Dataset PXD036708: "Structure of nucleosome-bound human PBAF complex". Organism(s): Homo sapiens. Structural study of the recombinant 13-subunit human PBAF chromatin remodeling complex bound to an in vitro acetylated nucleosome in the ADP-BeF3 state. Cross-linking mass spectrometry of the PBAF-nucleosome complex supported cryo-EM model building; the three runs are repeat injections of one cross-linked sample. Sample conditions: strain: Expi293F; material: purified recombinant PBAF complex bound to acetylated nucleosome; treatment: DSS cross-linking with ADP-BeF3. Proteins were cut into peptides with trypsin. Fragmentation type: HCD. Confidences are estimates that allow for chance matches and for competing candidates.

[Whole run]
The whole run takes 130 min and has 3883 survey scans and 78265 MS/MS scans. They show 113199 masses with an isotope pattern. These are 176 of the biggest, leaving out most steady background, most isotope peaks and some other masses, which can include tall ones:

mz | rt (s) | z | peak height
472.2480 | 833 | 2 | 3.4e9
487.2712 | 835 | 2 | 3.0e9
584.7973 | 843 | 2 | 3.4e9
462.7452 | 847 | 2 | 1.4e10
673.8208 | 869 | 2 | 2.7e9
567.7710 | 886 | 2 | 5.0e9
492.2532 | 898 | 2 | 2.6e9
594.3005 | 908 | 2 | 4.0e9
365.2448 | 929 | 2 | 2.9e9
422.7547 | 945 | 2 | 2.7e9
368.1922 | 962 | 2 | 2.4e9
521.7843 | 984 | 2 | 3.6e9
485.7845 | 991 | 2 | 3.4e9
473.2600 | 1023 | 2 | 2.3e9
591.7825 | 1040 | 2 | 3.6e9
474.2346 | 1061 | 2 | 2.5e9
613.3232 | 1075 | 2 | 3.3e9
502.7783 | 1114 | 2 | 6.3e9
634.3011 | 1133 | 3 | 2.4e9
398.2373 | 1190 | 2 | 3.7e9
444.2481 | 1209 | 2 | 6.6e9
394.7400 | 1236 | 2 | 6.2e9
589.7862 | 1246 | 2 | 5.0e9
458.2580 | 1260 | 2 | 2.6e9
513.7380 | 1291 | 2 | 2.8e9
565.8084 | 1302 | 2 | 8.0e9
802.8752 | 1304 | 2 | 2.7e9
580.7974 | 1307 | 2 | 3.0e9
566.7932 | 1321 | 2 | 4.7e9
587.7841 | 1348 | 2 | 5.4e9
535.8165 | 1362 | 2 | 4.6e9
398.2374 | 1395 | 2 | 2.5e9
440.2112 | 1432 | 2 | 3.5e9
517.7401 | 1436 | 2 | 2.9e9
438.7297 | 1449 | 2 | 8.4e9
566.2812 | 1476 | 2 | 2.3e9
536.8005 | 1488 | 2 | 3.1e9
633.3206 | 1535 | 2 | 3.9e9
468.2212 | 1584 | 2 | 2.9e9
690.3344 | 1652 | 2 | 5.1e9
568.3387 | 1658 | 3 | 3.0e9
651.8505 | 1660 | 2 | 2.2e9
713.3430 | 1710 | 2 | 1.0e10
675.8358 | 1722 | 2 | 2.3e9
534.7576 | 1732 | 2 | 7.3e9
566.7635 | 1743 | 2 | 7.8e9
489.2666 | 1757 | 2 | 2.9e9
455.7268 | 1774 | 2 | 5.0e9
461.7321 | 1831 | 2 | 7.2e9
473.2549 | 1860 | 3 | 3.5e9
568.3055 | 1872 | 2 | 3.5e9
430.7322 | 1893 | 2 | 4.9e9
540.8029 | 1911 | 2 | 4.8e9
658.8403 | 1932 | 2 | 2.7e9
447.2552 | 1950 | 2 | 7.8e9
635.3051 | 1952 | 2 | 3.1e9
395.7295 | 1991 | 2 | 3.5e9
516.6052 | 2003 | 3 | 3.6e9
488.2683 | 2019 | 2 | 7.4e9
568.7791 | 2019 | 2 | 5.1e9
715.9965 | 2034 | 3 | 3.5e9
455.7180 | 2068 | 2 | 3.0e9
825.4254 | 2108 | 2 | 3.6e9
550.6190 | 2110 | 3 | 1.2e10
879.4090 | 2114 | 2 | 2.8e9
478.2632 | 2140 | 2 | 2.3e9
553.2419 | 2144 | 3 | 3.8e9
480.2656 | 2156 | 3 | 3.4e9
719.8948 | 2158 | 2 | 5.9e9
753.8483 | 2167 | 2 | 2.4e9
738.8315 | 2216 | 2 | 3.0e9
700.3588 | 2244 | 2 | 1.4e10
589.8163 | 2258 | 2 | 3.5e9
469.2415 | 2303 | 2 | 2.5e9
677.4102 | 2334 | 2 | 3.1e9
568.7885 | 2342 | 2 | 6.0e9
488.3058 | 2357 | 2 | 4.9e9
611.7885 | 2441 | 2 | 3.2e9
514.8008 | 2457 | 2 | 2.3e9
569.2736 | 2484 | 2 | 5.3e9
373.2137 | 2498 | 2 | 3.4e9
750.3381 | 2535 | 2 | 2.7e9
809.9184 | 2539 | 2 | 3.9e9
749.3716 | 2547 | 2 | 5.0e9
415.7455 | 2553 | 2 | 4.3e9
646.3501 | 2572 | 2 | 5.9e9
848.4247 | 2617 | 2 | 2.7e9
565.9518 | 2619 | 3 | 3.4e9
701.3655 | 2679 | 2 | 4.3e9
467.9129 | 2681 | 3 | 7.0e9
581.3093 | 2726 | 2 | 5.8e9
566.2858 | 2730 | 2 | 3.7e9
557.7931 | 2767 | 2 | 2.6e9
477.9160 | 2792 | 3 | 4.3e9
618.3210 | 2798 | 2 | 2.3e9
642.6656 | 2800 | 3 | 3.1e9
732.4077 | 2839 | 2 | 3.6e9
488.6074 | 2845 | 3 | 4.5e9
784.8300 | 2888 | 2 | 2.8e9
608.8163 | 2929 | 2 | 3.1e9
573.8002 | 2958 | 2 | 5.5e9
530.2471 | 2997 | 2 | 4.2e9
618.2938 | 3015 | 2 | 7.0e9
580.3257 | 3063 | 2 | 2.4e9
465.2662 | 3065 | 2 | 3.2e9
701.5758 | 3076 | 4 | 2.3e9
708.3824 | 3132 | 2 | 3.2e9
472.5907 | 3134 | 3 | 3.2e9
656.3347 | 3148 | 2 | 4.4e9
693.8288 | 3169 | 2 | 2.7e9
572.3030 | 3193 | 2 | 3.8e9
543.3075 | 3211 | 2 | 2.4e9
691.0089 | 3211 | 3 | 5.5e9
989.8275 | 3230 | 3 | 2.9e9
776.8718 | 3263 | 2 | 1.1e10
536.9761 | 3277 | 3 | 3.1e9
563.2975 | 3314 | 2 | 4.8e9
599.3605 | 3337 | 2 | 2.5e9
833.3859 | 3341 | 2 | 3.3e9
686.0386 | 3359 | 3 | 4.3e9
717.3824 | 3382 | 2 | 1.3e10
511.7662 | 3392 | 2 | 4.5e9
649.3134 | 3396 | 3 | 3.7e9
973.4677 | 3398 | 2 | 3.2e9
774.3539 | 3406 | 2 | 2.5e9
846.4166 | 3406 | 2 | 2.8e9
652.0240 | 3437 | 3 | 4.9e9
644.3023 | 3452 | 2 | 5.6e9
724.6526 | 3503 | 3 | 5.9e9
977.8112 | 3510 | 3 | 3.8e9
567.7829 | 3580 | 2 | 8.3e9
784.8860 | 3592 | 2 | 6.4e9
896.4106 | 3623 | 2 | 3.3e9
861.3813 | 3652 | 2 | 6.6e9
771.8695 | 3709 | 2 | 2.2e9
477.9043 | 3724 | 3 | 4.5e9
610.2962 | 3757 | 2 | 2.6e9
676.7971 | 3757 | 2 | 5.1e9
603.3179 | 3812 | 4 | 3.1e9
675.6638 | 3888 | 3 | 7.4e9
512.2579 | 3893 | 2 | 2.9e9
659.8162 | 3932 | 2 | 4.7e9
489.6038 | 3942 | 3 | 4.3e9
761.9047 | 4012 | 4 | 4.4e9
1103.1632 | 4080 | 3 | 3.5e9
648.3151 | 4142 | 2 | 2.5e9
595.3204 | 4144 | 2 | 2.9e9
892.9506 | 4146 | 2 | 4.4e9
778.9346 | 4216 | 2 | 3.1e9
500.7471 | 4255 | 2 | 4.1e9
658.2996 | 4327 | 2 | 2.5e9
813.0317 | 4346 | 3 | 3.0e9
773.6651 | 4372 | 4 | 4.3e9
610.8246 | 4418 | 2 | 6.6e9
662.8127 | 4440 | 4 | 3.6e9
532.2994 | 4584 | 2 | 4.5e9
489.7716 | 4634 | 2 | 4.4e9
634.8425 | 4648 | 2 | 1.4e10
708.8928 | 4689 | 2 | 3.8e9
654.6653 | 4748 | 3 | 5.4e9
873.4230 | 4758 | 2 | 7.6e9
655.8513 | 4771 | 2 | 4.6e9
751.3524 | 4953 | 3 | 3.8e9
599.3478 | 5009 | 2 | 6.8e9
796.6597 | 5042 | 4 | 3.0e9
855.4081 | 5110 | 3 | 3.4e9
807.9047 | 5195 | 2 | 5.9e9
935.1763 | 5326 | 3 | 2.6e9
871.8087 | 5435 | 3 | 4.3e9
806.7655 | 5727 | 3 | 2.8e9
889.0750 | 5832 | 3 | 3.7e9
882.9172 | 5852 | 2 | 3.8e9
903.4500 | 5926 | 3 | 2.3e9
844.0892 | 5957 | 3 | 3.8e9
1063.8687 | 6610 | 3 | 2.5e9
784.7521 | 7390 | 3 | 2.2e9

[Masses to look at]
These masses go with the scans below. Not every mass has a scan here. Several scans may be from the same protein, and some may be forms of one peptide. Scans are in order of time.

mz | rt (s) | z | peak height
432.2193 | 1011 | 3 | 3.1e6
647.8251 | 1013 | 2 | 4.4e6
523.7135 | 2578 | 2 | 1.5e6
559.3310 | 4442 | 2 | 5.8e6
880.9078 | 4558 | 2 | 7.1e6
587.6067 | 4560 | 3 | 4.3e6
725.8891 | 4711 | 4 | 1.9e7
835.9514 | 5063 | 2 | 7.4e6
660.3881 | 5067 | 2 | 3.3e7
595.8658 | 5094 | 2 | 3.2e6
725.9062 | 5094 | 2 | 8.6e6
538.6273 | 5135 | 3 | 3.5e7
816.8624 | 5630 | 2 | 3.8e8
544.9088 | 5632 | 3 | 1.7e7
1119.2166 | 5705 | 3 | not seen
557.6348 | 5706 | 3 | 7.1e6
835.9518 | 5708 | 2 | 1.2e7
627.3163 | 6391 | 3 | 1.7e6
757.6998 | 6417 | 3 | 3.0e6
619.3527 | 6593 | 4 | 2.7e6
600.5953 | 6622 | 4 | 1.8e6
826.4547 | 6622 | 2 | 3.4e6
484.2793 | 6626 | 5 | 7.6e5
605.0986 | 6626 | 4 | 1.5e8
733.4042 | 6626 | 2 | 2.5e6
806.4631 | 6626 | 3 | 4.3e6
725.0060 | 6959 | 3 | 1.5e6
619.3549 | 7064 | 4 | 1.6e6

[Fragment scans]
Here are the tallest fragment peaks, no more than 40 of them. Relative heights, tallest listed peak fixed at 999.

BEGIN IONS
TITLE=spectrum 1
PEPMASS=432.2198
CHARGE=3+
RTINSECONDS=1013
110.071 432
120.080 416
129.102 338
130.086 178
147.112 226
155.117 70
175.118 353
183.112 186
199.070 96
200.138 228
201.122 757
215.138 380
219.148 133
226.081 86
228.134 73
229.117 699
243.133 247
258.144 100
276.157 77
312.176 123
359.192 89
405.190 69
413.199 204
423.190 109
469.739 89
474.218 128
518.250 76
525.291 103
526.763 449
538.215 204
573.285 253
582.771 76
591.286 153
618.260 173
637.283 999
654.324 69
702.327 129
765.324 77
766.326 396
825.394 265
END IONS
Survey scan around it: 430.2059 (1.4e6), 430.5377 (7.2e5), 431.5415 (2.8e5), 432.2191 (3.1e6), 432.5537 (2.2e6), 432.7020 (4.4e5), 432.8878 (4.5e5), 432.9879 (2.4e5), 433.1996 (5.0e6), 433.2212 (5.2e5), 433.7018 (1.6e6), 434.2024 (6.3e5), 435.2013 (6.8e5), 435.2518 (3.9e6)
Interpreted peaks: 526.76 y9^2+, 110.07 Imm-H, 215.14 a2, 175.12 y1, 825.39 y7, 243.13 b2, 413.20 y7^2+, 591.29 y10^2+, 312.18 y2, 525.29 y4, 469.74 y8^2+, 518.25 y9-17^2+, 582.77 y10-17^2+, 654.32 y5
Best hit: LENLGNENVHR
Match probability: 99%
Alternative assignments: -
Source protein: Importin subunit beta-1 (KPNB1, Q14974)

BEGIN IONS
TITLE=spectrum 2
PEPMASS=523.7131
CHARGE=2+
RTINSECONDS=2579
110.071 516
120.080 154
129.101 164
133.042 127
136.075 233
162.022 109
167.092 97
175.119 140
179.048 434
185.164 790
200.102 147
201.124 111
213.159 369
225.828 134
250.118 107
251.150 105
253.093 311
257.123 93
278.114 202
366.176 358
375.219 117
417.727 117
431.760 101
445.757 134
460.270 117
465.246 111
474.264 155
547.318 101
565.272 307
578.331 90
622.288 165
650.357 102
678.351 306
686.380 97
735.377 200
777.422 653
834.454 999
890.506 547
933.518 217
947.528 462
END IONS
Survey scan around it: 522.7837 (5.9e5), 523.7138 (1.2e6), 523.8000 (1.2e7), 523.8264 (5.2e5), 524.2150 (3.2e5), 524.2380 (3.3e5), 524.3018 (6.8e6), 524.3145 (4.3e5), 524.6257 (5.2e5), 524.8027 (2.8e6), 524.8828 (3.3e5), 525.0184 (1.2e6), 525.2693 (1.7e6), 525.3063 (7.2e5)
Interpreted peaks: nothing assigned
Best hit: unidentified

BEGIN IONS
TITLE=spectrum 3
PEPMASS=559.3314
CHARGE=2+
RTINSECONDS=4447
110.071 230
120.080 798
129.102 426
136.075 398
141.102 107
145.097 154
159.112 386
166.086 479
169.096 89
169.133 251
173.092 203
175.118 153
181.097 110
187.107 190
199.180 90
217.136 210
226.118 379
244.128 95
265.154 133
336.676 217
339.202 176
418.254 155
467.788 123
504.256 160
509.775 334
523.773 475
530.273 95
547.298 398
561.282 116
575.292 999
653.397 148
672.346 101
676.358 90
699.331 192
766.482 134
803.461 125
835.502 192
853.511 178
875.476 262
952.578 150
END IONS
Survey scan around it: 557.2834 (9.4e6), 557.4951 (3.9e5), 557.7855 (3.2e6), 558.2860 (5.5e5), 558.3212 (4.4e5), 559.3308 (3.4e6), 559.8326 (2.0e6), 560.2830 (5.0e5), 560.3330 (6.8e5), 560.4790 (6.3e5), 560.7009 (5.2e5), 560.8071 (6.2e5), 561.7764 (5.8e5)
Interpreted peaks: 120.08 Imm-F, 166.09 y1, 159.11 a2, 835.50 b8-18, 187.11 b2, 853.51 b8, 339.20 int(PQI), 418.25 b8-18^2+, 952.58 b9, 653.40 b6, 766.48 b7, 265.15 y2, 803.46 y7, 467.79 b9-18^2+, 169.10 b2-18
Best hit: SVKPQILSVF
Match probability: 99%
Alternative assignments: -
Source protein: Importin subunit beta-1 (KPNB1, Q14974)

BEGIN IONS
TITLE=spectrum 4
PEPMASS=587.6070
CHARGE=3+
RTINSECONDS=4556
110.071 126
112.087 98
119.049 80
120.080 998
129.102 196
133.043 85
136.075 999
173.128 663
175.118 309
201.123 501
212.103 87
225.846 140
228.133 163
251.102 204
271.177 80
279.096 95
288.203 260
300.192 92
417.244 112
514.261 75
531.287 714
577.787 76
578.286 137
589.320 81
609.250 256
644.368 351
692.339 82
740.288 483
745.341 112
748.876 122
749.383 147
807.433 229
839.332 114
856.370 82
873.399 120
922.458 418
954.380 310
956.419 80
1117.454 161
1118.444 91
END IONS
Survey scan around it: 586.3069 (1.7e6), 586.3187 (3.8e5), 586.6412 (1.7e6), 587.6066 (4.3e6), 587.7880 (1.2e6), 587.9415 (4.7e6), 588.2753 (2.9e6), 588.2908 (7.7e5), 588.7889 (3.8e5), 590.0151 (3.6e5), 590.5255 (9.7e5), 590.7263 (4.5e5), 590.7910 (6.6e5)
Interpreted peaks: 136.08 Imm-Y, 531.29 y4, 740.29 b6, 922.46 y7, 644.37 y5, 954.38 b8, 175.12 y1, 288.20 y2, 609.25 b5, 807.43 y6, 251.10 int(DY-28), 228.13 int(LN), 1117.45 b9, 417.24 y3, 112.09 Imm-R-17, 279.10 int(DY), 271.18 y2-17, 514.26 y4-17
Best hit: KSDYDMVDYLNELR
Match probability: 99%
Alternative assignments: -
Source protein: Importin subunit beta-1 (KPNB1, Q14974)

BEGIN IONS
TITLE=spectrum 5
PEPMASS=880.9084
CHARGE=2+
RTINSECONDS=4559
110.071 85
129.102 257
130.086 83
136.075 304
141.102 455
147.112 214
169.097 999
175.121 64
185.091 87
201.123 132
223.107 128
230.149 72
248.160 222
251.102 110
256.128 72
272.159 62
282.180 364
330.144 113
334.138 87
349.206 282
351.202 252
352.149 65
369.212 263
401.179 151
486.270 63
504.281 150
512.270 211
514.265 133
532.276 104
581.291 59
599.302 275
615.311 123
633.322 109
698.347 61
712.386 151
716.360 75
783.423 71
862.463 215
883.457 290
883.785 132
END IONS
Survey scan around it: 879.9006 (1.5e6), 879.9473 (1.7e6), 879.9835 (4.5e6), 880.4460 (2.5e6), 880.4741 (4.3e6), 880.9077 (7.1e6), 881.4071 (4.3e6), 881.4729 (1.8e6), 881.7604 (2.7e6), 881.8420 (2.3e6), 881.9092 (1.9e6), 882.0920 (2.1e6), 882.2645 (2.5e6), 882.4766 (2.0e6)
Interpreted peaks: nothing assigned
Best hit: unknown

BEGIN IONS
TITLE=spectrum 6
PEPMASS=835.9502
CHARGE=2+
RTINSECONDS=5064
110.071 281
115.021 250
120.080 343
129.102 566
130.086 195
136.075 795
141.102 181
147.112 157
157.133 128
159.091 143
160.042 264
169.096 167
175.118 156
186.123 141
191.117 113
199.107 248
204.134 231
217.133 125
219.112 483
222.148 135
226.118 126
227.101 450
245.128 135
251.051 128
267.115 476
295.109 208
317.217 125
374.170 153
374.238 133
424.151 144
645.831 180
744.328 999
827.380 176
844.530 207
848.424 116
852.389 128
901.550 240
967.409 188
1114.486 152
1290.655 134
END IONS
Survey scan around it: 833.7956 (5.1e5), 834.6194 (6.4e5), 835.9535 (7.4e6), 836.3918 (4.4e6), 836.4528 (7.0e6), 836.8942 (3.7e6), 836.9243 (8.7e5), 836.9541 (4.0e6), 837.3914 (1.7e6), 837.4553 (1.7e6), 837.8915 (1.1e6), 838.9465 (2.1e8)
Interpreted peaks: 136.08 Imm-Y, 129.10 y1-18, 267.12 a2, 120.08 Imm-F, 295.11 b2, 844.53 y8, 130.09 y1-17, 827.38 b6, 147.11 y1, 424.15 b3, 374.24 y7^2+, 317.22 y3
Best hit: YMEAFK[+57.0215]PFLGIGLK
Match probability: 30%
Alternative assignments: something else, 70%
Source protein: Importin subunit beta-1 (KPNB1, Q14974), if the peptide is right

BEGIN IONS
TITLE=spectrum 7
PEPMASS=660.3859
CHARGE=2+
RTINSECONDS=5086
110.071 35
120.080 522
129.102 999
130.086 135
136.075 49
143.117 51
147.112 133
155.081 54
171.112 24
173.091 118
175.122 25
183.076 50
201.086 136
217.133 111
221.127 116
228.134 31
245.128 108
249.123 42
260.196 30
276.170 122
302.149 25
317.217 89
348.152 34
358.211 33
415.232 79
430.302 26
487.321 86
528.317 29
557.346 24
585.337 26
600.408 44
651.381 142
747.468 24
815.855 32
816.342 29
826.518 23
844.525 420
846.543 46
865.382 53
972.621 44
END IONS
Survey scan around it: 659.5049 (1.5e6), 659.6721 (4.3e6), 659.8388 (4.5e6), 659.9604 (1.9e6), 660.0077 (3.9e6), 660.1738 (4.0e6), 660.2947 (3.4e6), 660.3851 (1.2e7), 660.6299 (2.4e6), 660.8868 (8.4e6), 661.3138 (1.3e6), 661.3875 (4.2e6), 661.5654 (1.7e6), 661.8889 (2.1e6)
Interpreted peaks: 129.10 y1-18, 120.08 Imm-F, 844.53 y8, 651.38 precursor-18^2+, 201.09 b2, 130.09 y1-17, 147.11 y1, 276.17 int(FK), 173.09 a2, 217.13 int(PF-28), 245.13 int(PF), 317.22 y3, 487.32 y5, 415.23 int(PFLG), 143.12 int(LG-28), 183.08 b2-18, 600.41 y6, 972.62 y9, 348.15 b3, 358.21 int(PFL), 228.13 int(GIG), 260.20 y2, 528.32 int(PFLGI), 585.34 int(PFLGIG), 430.30 y4, 747.47 y7, 171.11 int(LG)
Best hit: EAFKPFLGIGLK
Match probability: 99%
Alternative assignments: -
Source protein: Importin subunit beta-1 (KPNB1, Q14974)

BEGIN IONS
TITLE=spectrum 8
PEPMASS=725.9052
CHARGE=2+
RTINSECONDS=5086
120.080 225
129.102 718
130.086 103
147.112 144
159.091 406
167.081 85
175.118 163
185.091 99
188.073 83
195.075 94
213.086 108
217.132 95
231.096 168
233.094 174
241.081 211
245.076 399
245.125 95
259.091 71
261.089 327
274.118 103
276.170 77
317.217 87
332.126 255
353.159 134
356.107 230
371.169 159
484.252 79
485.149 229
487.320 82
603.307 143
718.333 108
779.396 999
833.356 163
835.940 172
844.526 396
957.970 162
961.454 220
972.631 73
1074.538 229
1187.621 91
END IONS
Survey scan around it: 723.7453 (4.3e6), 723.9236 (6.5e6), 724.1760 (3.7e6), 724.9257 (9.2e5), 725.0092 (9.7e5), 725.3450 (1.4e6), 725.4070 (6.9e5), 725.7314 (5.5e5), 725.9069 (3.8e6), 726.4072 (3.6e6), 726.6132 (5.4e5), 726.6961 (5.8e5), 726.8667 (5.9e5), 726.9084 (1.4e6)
Against scan 7, this peptide measures about 131.04 Da heavier. Recurring here: scan 7's y1, y3, y5 and y8. Shifted by that mass: scan 7's b2 to 332.13 (b3 here).
Interpreted peaks: 129.10 y1-18, 844.53 y8, 261.09 b2, 332.13 b3, 120.08 Imm-F, 233.09 a2, 147.11 y1, 130.09 y1-17, 317.22 y3, 487.32 y5
Best hit: MEAFKPFLGIGLK
Match probability: 99%
Alternative assignments: -
Source protein: Importin subunit beta-1 (KPNB1, Q14974)

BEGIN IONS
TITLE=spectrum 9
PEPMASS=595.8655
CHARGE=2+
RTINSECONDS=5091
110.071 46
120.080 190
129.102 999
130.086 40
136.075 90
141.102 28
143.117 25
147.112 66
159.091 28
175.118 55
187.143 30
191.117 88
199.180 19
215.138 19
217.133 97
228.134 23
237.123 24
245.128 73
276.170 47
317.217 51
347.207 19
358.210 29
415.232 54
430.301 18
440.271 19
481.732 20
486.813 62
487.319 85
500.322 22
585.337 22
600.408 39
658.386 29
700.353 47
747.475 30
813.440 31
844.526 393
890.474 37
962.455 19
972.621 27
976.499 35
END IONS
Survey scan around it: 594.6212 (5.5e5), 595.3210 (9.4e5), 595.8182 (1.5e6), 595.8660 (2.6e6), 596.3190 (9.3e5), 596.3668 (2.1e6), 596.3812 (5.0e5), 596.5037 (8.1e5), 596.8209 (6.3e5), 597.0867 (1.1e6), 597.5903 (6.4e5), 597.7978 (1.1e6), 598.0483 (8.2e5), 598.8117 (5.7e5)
Against scan 7, this peptide measures about 129.04 Da lighter. Shared peaks include that scan's y1, y3, y4, y5, y6, y7, y8 and y9.
Interpreted peaks: 129.10 y1-18, 844.53 y8, 120.08 Imm-F, 191.12 a2, 487.32 y5, 147.11 y1, 486.81 y9^2+, 415.23 int(PFLG), 317.22 y3, 130.09 y1-17, 600.41 y6, 747.48 y7, 358.21 int(PFL), 972.62 y9, 228.13 int(GIG), 585.34 int(PFLGIG), 347.21 b3, 430.30 y4
Best hit: AFKPFLGIGLK
Match probability: 99%
Alternative assignments: -
Source protein: Importin subunit beta-1 (KPNB1, Q14974)

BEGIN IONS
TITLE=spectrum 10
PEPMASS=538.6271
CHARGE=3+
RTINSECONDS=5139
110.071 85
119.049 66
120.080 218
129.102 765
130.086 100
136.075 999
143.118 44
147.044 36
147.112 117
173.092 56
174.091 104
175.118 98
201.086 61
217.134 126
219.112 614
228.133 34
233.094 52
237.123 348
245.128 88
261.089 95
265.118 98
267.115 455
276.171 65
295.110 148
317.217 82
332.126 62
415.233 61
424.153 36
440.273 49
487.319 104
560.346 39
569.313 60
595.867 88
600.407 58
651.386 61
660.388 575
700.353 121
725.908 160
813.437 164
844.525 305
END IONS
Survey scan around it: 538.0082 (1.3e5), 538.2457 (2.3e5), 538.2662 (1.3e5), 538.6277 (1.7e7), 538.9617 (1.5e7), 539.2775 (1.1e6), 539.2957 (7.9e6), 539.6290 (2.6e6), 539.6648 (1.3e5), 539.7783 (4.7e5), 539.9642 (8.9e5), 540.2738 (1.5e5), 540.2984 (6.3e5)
Relative to scan 8, the neutral mass is about 163.06 Da heavier. The peaks in common include scan 8's y1, y3, y5 and y8. Shifted by that mass: that scan's b2 to 424.15 (b3 here).
Interpreted peaks: 136.08 Imm-Y, 129.10 y1-18, 219.11 int(AF), 660.39 y12^2+, 267.12 a2, 844.53 y8, 120.08 Imm-F, 725.91 y13^2+, 295.11 b2, 217.13 int(PF-28), 147.11 y1, 487.32 y5, 130.09 y1-17, 261.09 int(ME), 245.13 int(PF), 595.87 y11^2+, 317.22 y3, 276.17 int(FK), 332.13 int(MEA), 415.23 int(PFLG), 201.09 int(EA), 651.39 y12-18^2+, 600.41 y6, 173.09 int(EA-28), 233.09 int(ME-28), 560.35 y10^2+, 424.15 b3, 228.13 int(GIG)
Best hit: YMEAFKPFLGIGLK
Match probability: 99%
Alternative assignments: -
Source protein: Importin subunit beta-1 (KPNB1, Q14974)

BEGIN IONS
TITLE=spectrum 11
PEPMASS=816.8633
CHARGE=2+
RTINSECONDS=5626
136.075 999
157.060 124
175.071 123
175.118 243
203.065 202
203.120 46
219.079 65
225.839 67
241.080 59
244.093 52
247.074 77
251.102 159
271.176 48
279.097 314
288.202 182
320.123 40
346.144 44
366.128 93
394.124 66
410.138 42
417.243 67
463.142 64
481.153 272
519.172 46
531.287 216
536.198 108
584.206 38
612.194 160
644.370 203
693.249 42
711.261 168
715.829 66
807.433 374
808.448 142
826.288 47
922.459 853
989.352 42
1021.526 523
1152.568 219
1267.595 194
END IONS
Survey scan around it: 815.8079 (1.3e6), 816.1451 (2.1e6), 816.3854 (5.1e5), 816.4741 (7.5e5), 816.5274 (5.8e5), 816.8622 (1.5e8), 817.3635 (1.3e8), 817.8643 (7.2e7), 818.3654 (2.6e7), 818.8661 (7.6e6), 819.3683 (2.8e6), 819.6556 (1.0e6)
Against scan 4, this peptide measures about 128.09 Da lighter. Recurring here: that scan's y1, y2, y3, y4, y5, y6 and y7. Moved by the same mass: that scan's b5 to 481.15 (b4 here), b6 to 612.19 (b5 here), b8 to 826.29 (b7 here), b9 to 989.35 (b8 here).
Interpreted peaks: 136.08 Imm-Y, 922.46 y7, 1021.53 y8, 807.43 y6, 279.10 int(DY), 481.15 b4, 175.12 y1, 1152.57 y9, 531.29 y4, 644.37 y5, 203.07 b2, 1267.60 y10, 288.20 y2, 711.26 b6, 612.19 b5, 251.10 int(DY-28), 175.07 a2, 366.13 b3, 247.07 int(DM), 417.24 y3, 394.12 int(DYD), 715.83 y11^2+, 219.08 int(DM-28), 463.14 b4-18, 244.09 int(NE), 271.18 y2-17, 826.29 b7, 346.14 int(DMV), 410.14 int(YDM), 693.25 b6-18, 989.35 b8
Best hit: SDYDMVDYLNELR
Match probability: 99%
Alternative assignments: -
Source protein: Importin subunit beta-1 (KPNB1, Q14974)

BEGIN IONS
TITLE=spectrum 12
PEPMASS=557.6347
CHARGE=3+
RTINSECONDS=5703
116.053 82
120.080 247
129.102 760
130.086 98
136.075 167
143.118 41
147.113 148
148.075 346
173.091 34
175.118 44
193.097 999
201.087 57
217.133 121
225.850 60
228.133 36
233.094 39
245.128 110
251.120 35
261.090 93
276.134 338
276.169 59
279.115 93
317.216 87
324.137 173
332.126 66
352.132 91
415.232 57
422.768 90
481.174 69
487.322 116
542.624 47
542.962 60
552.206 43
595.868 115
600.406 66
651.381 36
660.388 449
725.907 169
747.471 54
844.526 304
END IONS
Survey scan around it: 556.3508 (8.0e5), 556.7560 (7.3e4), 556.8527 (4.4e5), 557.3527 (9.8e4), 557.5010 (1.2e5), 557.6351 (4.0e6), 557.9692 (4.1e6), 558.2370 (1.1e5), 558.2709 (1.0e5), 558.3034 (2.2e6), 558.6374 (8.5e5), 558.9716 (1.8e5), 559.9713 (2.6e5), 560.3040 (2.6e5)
Compared with scan 10, the neutral mass is about 57.02 Da heavier. Shared peaks include scan 10's y1, y3, y5, y6, y8, y11^2+, y12^2+ and y13^2+. Moved by the same mass: scan 10's b2 to 352.13, b3 to 481.17.
Interpreted peaks: 193.10 a1, 129.10 y1-18, 660.39 y12^2+, 844.53 y8, 120.08 Imm-F, 324.14 a2, 725.91 y13^2+, 136.08 Imm-Y, 147.11 y1, 217.13 int(PF-28), 487.32 y5, 595.87 y11^2+, 245.13 int(PF), 130.09 y1-17, 261.09 int(ME), 352.13 b2, 422.77 y8^2+, 317.22 y3, 481.17 b3, 332.13 int(MEA), 600.41 y6, 276.17 int(FK), 201.09 int(EA), 415.23 int(PFLG), 747.47 y7, 552.21 b4, 233.09 int(ME-28), 228.13 int(GIG), 651.38 y12-18^2+, 173.09 int(EA-28)
Best hit: [+57.0215]-YMEAFKPFLGIGLK
Match probability: 85%
Alternative assignments: something else, 15%
Source protein: Importin subunit beta-1 (KPNB1, Q14974)

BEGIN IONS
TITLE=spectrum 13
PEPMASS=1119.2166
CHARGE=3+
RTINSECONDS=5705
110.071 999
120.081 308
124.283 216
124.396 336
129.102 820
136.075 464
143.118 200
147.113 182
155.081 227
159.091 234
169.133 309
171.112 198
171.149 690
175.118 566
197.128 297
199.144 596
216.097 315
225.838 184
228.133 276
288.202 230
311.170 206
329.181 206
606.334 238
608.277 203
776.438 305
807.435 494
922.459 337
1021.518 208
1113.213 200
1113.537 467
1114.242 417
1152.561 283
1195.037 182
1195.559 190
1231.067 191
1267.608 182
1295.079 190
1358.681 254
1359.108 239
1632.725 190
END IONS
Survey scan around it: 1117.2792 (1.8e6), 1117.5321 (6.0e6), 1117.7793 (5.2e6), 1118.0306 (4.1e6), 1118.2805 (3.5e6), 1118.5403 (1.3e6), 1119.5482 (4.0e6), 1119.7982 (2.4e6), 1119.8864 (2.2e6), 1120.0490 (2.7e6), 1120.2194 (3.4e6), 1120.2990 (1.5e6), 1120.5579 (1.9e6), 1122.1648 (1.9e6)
Against scan 4, the neutral mass is about 1594.83 Da heavier. The peaks in common include scan 4's y1, y2, y6 and y7.
Interpreted peaks: 171.15 a2, 199.14 b2, 175.12 y1, 807.44 y6, 1113.54 precursor-17^3+, 136.08 Imm-Y, 922.46 y7, 1152.56 y9, 288.20 y2, 1021.52 y8, 329.18 int(LNT), 311.17 int(LNT-18), 1113.21 precursor-18^3+, 1632.73 y13, 1195.04 y20^2+, 1267.61 y10
Best hit: VVLNTLQQASQAQVDKSDYDMVDYLNELR
Match probability: 90%
Alternative assignments: -
Source protein: Importin subunit beta-1 (KPNB1, Q14974)

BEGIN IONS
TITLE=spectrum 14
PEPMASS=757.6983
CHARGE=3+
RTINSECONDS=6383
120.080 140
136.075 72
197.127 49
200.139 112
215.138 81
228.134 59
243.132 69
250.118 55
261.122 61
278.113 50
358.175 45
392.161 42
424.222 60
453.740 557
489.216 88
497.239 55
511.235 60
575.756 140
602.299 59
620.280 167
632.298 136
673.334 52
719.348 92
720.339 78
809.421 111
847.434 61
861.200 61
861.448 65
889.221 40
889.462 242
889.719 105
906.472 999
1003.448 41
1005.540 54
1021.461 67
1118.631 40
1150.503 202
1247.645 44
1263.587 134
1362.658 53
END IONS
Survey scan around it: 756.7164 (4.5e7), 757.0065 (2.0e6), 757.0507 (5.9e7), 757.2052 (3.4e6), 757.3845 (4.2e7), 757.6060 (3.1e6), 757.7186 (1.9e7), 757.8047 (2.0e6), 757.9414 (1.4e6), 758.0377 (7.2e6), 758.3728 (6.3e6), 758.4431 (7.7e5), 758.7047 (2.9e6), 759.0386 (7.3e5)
Interpreted peaks: 889.46 y8, 620.28 y5, 719.35 y6, 136.08 Imm-Y, 250.12 a2, 278.11 b2
Best hit: NYAEYQVC[+57.0215]LAAVGLVGDLC[+57.0215]R
Match probability: 60%
Alternative assignments: something else, 40%
Source protein: Importin subunit beta-1 (KPNB1, Q14974), if the peptide is right
Further peaks fit a co-eluting peptide: ELFQEM[+15.9949]NIELVPPYMIASK, charge 3, m/z 756.71; its peaks: 243.13 b2, 809.42 y7, 906.47 y8, 1005.54 y9, 1021.46 b8, 1118.63 y10, 1150.50 b9, 1263.59 b10, 1362.66 b11

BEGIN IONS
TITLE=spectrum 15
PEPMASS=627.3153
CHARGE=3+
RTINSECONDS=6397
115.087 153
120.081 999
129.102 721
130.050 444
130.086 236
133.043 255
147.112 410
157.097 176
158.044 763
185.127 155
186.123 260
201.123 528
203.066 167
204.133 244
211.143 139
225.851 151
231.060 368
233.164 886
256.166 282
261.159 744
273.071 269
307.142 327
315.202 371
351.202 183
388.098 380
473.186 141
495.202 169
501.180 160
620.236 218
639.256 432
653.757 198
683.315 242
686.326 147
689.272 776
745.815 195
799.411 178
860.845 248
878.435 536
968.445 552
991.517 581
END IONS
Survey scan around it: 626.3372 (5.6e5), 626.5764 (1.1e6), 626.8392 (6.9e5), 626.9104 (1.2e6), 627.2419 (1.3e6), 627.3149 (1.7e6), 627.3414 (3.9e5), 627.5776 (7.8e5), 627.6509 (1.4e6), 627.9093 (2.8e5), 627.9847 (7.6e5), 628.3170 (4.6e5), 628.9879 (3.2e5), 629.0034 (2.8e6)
Interpreted peaks: 120.08 Imm-F, 129.10 a2, 968.45 y9, 147.11 y1, 256.17 b3, 186.12 y2-18, 133.04 Imm-C(cam), 204.13 y2, 683.32 y6, 130.09 y1-17, 351.20 y3, 799.41 b9, 157.10 b2, 686.33 b8
Best hit: GVVAC[+57.0215]AAGLIGDLC[+57.0215]TAFGK
Match probability: 99%
Alternative assignments: -
Source protein: Importin subunit beta-1 (KPNB1, Q14974)

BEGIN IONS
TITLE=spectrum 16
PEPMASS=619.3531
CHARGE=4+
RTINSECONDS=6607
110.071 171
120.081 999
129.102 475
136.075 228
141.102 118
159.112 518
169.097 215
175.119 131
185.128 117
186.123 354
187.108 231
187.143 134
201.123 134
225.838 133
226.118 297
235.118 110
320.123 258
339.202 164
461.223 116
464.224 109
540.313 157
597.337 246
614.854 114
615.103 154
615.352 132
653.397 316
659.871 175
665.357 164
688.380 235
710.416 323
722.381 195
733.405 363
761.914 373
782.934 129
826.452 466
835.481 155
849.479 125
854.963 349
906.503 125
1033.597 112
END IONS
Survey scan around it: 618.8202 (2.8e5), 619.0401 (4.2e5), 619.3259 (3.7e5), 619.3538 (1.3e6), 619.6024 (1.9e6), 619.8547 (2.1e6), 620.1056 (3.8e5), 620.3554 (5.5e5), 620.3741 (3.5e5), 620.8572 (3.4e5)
Interpreted peaks: 120.08 Imm-F, 159.11 a2, 129.10 y1-18, 761.91 y14^2+, 854.96 y16^2+, 653.40 b6, 226.12 int(PQ), 320.12 int(FGD), 688.38 y13^2+, 187.11 b2, 169.10 b2-18, 722.38 y6, 659.87 y12^2+, 665.36 y5, 339.20 int(PQI), 540.31 b5, 615.10 precursor-17^4+, 201.12 int(LS), 615.35 precursor-17^4+ isotope, 906.50 y8, 185.13 int(IA), 614.85 precursor-18^4+
Best hit: SVKPQILSVFGDIALAIGGEFK[+57.0215]K
Match probability: 35%
Alternative assignments: SVK[+57.0215]PQILSVFGDIALAIGGEFKK, 15%; SVKPQILSVFGDIALAIGGE[+57.0215]FKK, 10%; something else, 40%
Source protein: Importin subunit beta-1 (KPNB1, Q14974), if the peptide is right

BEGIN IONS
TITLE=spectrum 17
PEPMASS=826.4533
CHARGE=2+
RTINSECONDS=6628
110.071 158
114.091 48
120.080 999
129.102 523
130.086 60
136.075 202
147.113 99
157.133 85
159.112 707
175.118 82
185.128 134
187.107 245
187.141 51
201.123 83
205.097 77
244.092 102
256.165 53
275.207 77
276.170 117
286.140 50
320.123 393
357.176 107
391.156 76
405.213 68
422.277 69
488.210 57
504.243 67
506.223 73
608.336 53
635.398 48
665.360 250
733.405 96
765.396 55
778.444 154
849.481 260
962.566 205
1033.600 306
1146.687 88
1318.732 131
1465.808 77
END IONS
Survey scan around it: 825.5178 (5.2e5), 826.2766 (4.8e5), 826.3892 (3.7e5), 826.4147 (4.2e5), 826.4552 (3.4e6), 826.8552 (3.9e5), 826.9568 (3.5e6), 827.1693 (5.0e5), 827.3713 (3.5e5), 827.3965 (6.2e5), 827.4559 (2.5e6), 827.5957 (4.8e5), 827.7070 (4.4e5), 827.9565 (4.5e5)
Interpreted peaks: 120.08 Imm-F, 159.11 a2, 129.10 y1-18, 320.12 int(FGD), 1033.60 y10, 849.48 y8, 665.36 y6, 187.11 b2, 962.57 y9, 778.44 y7, 185.13 int(IA), 1318.73 y13, 276.17 int(FK), 357.18 int(GDIA), 244.09 int(GGE), 147.11 y1, 733.41 y14^2+, 1146.69 y11, 157.13 int(IA-28), 205.10 int(FG), 1465.81 y14, 275.21 y2, 506.22 b5, 422.28 y3, 405.21 int(EFK), 130.09 y1-17, 488.21 b5-18, 256.17 int(ALA), 608.34 y5, 286.14 int(GDI)
Best hit: SVFGDIALAIGGEFKK
Match probability: 99%
Alternative assignments: -
Source protein: Importin subunit beta-1 (KPNB1, Q14974)

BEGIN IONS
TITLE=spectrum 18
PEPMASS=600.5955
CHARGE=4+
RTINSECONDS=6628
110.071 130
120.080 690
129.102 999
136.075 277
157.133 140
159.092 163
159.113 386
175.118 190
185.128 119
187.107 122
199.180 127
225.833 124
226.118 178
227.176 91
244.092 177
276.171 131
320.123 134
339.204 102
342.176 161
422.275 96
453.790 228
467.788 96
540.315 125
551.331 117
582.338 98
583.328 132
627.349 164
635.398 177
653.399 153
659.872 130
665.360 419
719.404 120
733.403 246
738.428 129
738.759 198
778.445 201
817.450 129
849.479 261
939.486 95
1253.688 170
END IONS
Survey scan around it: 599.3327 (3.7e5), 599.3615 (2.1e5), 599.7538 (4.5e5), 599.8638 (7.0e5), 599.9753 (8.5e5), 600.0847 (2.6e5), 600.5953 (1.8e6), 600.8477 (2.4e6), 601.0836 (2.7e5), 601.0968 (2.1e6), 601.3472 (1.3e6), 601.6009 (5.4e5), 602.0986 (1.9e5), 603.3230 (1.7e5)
Against scan 17, this peptide measures about 747.46 Da heavier. The two peak together, so the shorter may have broken off the longer in the ion source. Shared peaks include that scan's b2, y3, y6, y7, y8 and y14^2+. Shifted by that mass: that scan's b5 to 1253.69 (b12 here).
Interpreted peaks: 129.10 y1-18, 120.08 Imm-F, 665.36 y6, 159.11 a2, 849.48 y8, 733.40 y14^2+, 778.45 y7, 738.76 y21^3+ isotope, 226.12 int(PQ), 244.09 int(GGE), 1253.69 b12, 627.35 b12^2+, 653.40 b6, 157.13 int(IA-28), 320.12 int(FGD), 276.17 int(FK), 659.87 y13^2+, 817.45 y16^2+, 738.43 y21^3+, 199.18 int(IL-28), 540.32 b5, 187.11 b2, 719.40 b14^2+, 185.13 int(IA), 339.20 int(PQI), 467.79 b9^2+, 422.28 y3, 227.18 int(IL)
Best hit: SVKPQILS[-18.0106]VFGDIALAIGGEFKK
Match probability: 85%
Alternative assignments: something else, 15%
Source protein: Importin subunit beta-1 (KPNB1, Q14974)

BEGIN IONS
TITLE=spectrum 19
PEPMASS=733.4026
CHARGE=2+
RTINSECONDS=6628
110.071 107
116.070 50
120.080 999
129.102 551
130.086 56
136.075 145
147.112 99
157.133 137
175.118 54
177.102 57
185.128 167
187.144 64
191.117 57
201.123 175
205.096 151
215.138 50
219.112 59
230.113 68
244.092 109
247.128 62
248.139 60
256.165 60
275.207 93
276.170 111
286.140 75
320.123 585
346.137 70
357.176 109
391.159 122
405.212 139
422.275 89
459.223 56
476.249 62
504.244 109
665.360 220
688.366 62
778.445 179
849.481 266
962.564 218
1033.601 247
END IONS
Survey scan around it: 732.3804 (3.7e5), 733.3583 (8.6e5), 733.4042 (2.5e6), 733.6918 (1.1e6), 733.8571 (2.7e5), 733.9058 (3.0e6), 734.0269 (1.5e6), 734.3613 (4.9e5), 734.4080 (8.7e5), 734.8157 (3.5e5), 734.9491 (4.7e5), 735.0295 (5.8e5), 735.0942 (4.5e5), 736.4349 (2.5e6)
Compared with scan 17, this peptide measures about 186.10 Da lighter. Recurring here: scan 17's y1, y2, y3, y6, y7, y8, y9 and y10. Shifted by that mass: scan 17's b5 to 320.12 (b3 here).
Interpreted peaks: 120.08 Imm-F, 320.12 b3, 129.10 y1-18, 849.48 y8, 1033.60 y10, 665.36 y6, 962.56 y9, 778.45 y7, 185.13 int(IA), 205.10 b2, 405.21 int(EFK), 157.13 int(IA-28), 391.16 int(GGEF), 276.17 int(FK), 357.18 int(GDIA), 244.09 int(GGE), 504.24 b5, 147.11 y1, 275.21 y2, 422.28 y3, 286.14 int(GDI), 688.37 b7, 476.25 a5, 256.17 int(ALA), 177.10 a2, 130.09 y1-17
Best hit: FGDIALAIGGEFKK
Match probability: 99%
Alternative assignments: -
Source protein: Importin subunit beta-1 (KPNB1, Q14974)

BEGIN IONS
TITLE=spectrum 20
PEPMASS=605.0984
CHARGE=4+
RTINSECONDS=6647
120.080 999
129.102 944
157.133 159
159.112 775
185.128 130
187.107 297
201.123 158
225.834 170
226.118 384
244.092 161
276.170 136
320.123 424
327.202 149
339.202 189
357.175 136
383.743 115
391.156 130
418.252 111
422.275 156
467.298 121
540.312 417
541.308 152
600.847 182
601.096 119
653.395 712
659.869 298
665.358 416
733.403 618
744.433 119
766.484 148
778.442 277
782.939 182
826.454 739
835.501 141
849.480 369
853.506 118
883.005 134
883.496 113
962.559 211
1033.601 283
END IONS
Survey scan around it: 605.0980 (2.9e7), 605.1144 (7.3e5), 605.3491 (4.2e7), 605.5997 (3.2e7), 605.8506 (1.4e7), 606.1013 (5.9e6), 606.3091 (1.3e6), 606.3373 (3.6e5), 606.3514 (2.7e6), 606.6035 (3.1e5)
Against scan 18, the neutral mass is about 18.01 Da heavier. Recurring here: that scan's b5, b6, y3, y6, y7, y8, y13^2+ and y14^2+. Moved by the same mass, divided by the ion's charge: scan 18's y16^2+ to 826.45, y21^3+ to 744.43.
Interpreted peaks: 120.08 Imm-F, 129.10 y1-18, 159.11 a2, 826.45 y16^2+, 653.40 b6, 733.40 y14^2+, 320.12 int(FGD), 540.31 b5, 665.36 y6, 226.12 int(PQ), 849.48 y8, 659.87 y13^2+, 187.11 b2, 1033.60 y10, 778.44 y7, 962.56 y9, 339.20 int(PQI), 600.85 precursor-17^4+, 782.94 y15^2+, 244.09 int(GGE), 157.13 int(IA-28), 201.12 int(LS), 422.28 y3, 327.20 b6^2+, 766.48 b7, 835.50 b8-18, 276.17 int(FK), 357.18 int(GDIA), 185.13 int(IA), 467.30 int(KPQI), 744.43 y21^3+, 601.10 precursor-17^4+ isotope, 853.51 b8, 383.74 b7^2+, 418.25 b8-18^2+
Best hit: SVKPQILSVFGDIALAIGGEFKK
Match probability: 99%
Alternative assignments: -
Source protein: Importin subunit beta-1 (KPNB1, Q14974)

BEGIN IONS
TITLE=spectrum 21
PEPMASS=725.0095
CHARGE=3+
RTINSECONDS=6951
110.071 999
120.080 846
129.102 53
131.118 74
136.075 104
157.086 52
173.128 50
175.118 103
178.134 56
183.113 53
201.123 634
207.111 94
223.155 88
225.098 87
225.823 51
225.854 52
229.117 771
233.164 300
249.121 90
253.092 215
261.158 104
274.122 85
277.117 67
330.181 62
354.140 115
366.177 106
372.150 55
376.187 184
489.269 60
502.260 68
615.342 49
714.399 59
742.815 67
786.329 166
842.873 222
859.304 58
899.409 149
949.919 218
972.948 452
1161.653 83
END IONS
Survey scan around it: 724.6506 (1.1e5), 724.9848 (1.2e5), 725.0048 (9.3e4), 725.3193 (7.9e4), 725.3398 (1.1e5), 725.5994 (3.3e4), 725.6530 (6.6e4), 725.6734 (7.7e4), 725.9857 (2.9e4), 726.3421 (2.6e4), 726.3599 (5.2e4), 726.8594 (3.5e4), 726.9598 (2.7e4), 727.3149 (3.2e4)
Interpreted peaks: 110.07 Imm-H, 120.08 Imm-F, 229.12 b2, 201.12 a2, 972.95 y17^2+, 233.16 int(FI-28), 842.87 y15^2+, 253.09 int(DH), 376.19 b3, 786.33 y14^2+, 899.41 y16^2+, 354.14 y3-18, 366.18 int(IDH), 261.16 int(FI), 249.12 int(EF-28), 225.10 int(DH-28), 277.12 int(EF), 742.82 y13^2+, 489.27 b4, 859.30 y8, 372.15 y3
Best hit: VEFILSFIDHIAGDEDHTD
Match probability: 90%
Alternative assignments: -
Source protein: Importin subunit beta-1 (KPNB1, Q14974)

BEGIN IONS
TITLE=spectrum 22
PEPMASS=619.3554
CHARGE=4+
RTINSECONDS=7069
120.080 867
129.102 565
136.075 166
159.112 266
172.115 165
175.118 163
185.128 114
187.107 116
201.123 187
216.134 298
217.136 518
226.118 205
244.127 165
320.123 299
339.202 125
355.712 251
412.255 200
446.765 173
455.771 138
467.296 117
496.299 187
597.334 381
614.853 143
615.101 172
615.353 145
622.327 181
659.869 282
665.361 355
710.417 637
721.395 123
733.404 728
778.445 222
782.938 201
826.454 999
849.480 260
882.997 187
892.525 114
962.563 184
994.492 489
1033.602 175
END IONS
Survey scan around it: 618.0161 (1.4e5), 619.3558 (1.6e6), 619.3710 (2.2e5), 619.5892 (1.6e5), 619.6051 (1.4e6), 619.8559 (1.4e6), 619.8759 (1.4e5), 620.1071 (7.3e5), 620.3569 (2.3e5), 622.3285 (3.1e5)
Interpreted peaks: 826.45 y16^2+, 120.08 Imm-F, 733.40 y14^2+, 710.42 b6, 129.10 y1-18, 597.33 b5, 665.36 y6, 320.12 int(FGD), 659.87 y13^2+, 159.11 a2, 849.48 y8, 355.71 b6^2+, 778.45 y7, 226.12 int(PQ), 782.94 y15^2+, 412.26 b7^2+, 201.12 int(LS), 496.30 b9-18^2+, 883.00 y17^2+, 962.56 y9, 1033.60 y10, 446.77 b8-18^2+, 615.10 precursor-17^4+, 615.35 precursor-17^4+ isotope, 614.85 precursor-18^4+, 455.77 b8^2+, 339.20 int(PQI), 187.11 b2, 185.13 int(IA), 892.53 b8-18
Best hit: SVK[+57.0215]PQILSVFGDIALAIGGEFKK
Match probability: 35%
Alternative assignments: [+57.0215]-SVKPQILSVFGDIALAIGGEFKK, 30%; something else, 35%
Source protein: Importin subunit beta-1 (KPNB1, Q14974), if the peptide is right

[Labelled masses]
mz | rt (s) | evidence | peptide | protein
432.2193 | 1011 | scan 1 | LENLGNENVHR | KPNB1
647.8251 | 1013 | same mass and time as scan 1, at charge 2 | LENLGNENVHR | KPNB1
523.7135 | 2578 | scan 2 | unknown | -
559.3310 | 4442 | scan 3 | SVKPQILSVF | KPNB1
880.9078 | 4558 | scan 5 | unknown | -
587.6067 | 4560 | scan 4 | KSDYDMVDYLNELR | KPNB1
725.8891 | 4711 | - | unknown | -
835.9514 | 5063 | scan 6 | YMEAFK[+57.0215]PFLGIGLK (only a guess) | KPNB1, if the peptide is right
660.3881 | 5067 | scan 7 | EAFKPFLGIGLK | KPNB1
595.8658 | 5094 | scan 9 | AFKPFLGIGLK | KPNB1
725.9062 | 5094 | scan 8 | MEAFKPFLGIGLK | KPNB1
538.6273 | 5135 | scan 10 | YMEAFKPFLGIGLK | KPNB1
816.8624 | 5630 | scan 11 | SDYDMVDYLNELR | KPNB1
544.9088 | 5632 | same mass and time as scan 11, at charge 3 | SDYDMVDYLNELR | KPNB1
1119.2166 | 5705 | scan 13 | VVLNTLQQASQAQVDKSDYDMVDYLNELR | KPNB1
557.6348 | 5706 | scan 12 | [+57.0215]-YMEAFKPFLGIGLK | KPNB1
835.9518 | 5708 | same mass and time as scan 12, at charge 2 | [+57.0215]-YMEAFKPFLGIGLK | KPNB1
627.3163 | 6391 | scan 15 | GVVAC[+57.0215]AAGLIGDLC[+57.0215]TAFGK | KPNB1
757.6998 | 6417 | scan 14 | NYAEYQVC[+57.0215]LAAVGLVGDLC[+57.0215]R (uncertain) | KPNB1, if the peptide is right
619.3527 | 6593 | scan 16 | SVKPQILSVFGDIALAIGGEFK[+57.0215]K (only a guess) | KPNB1, if the peptide is right
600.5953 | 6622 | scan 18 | SVKPQILS[-18.0106]VFGDIALAIGGEFKK | KPNB1
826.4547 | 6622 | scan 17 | SVFGDIALAIGGEFKK | KPNB1
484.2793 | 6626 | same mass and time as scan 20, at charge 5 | SVKPQILSVFGDIALAIGGEFKK | KPNB1
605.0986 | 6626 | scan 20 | SVKPQILSVFGDIALAIGGEFKK | KPNB1
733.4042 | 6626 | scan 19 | FGDIALAIGGEFKK | KPNB1
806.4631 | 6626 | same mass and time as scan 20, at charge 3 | SVKPQILSVFGDIALAIGGEFKK | KPNB1
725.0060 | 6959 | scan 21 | VEFILSFIDHIAGDEDHTD | KPNB1
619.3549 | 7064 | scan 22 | SVK[+57.0215]PQILSVFGDIALAIGGEFKK (only a guess) | KPNB1, if the peptide is right

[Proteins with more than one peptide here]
- Scans 1, 3, 4, 7, 8, 9, 10, 11, 12, 13, 15, 17, 18, 19, 20 and 21: 14 peptides of Importin subunit beta-1 (KPNB1, Q14974). These scans cover residues 646-659, 697-730, 734-762 and 794-831 of its 876 residues. Scans 6, 14, 16 and 22 may belong here too.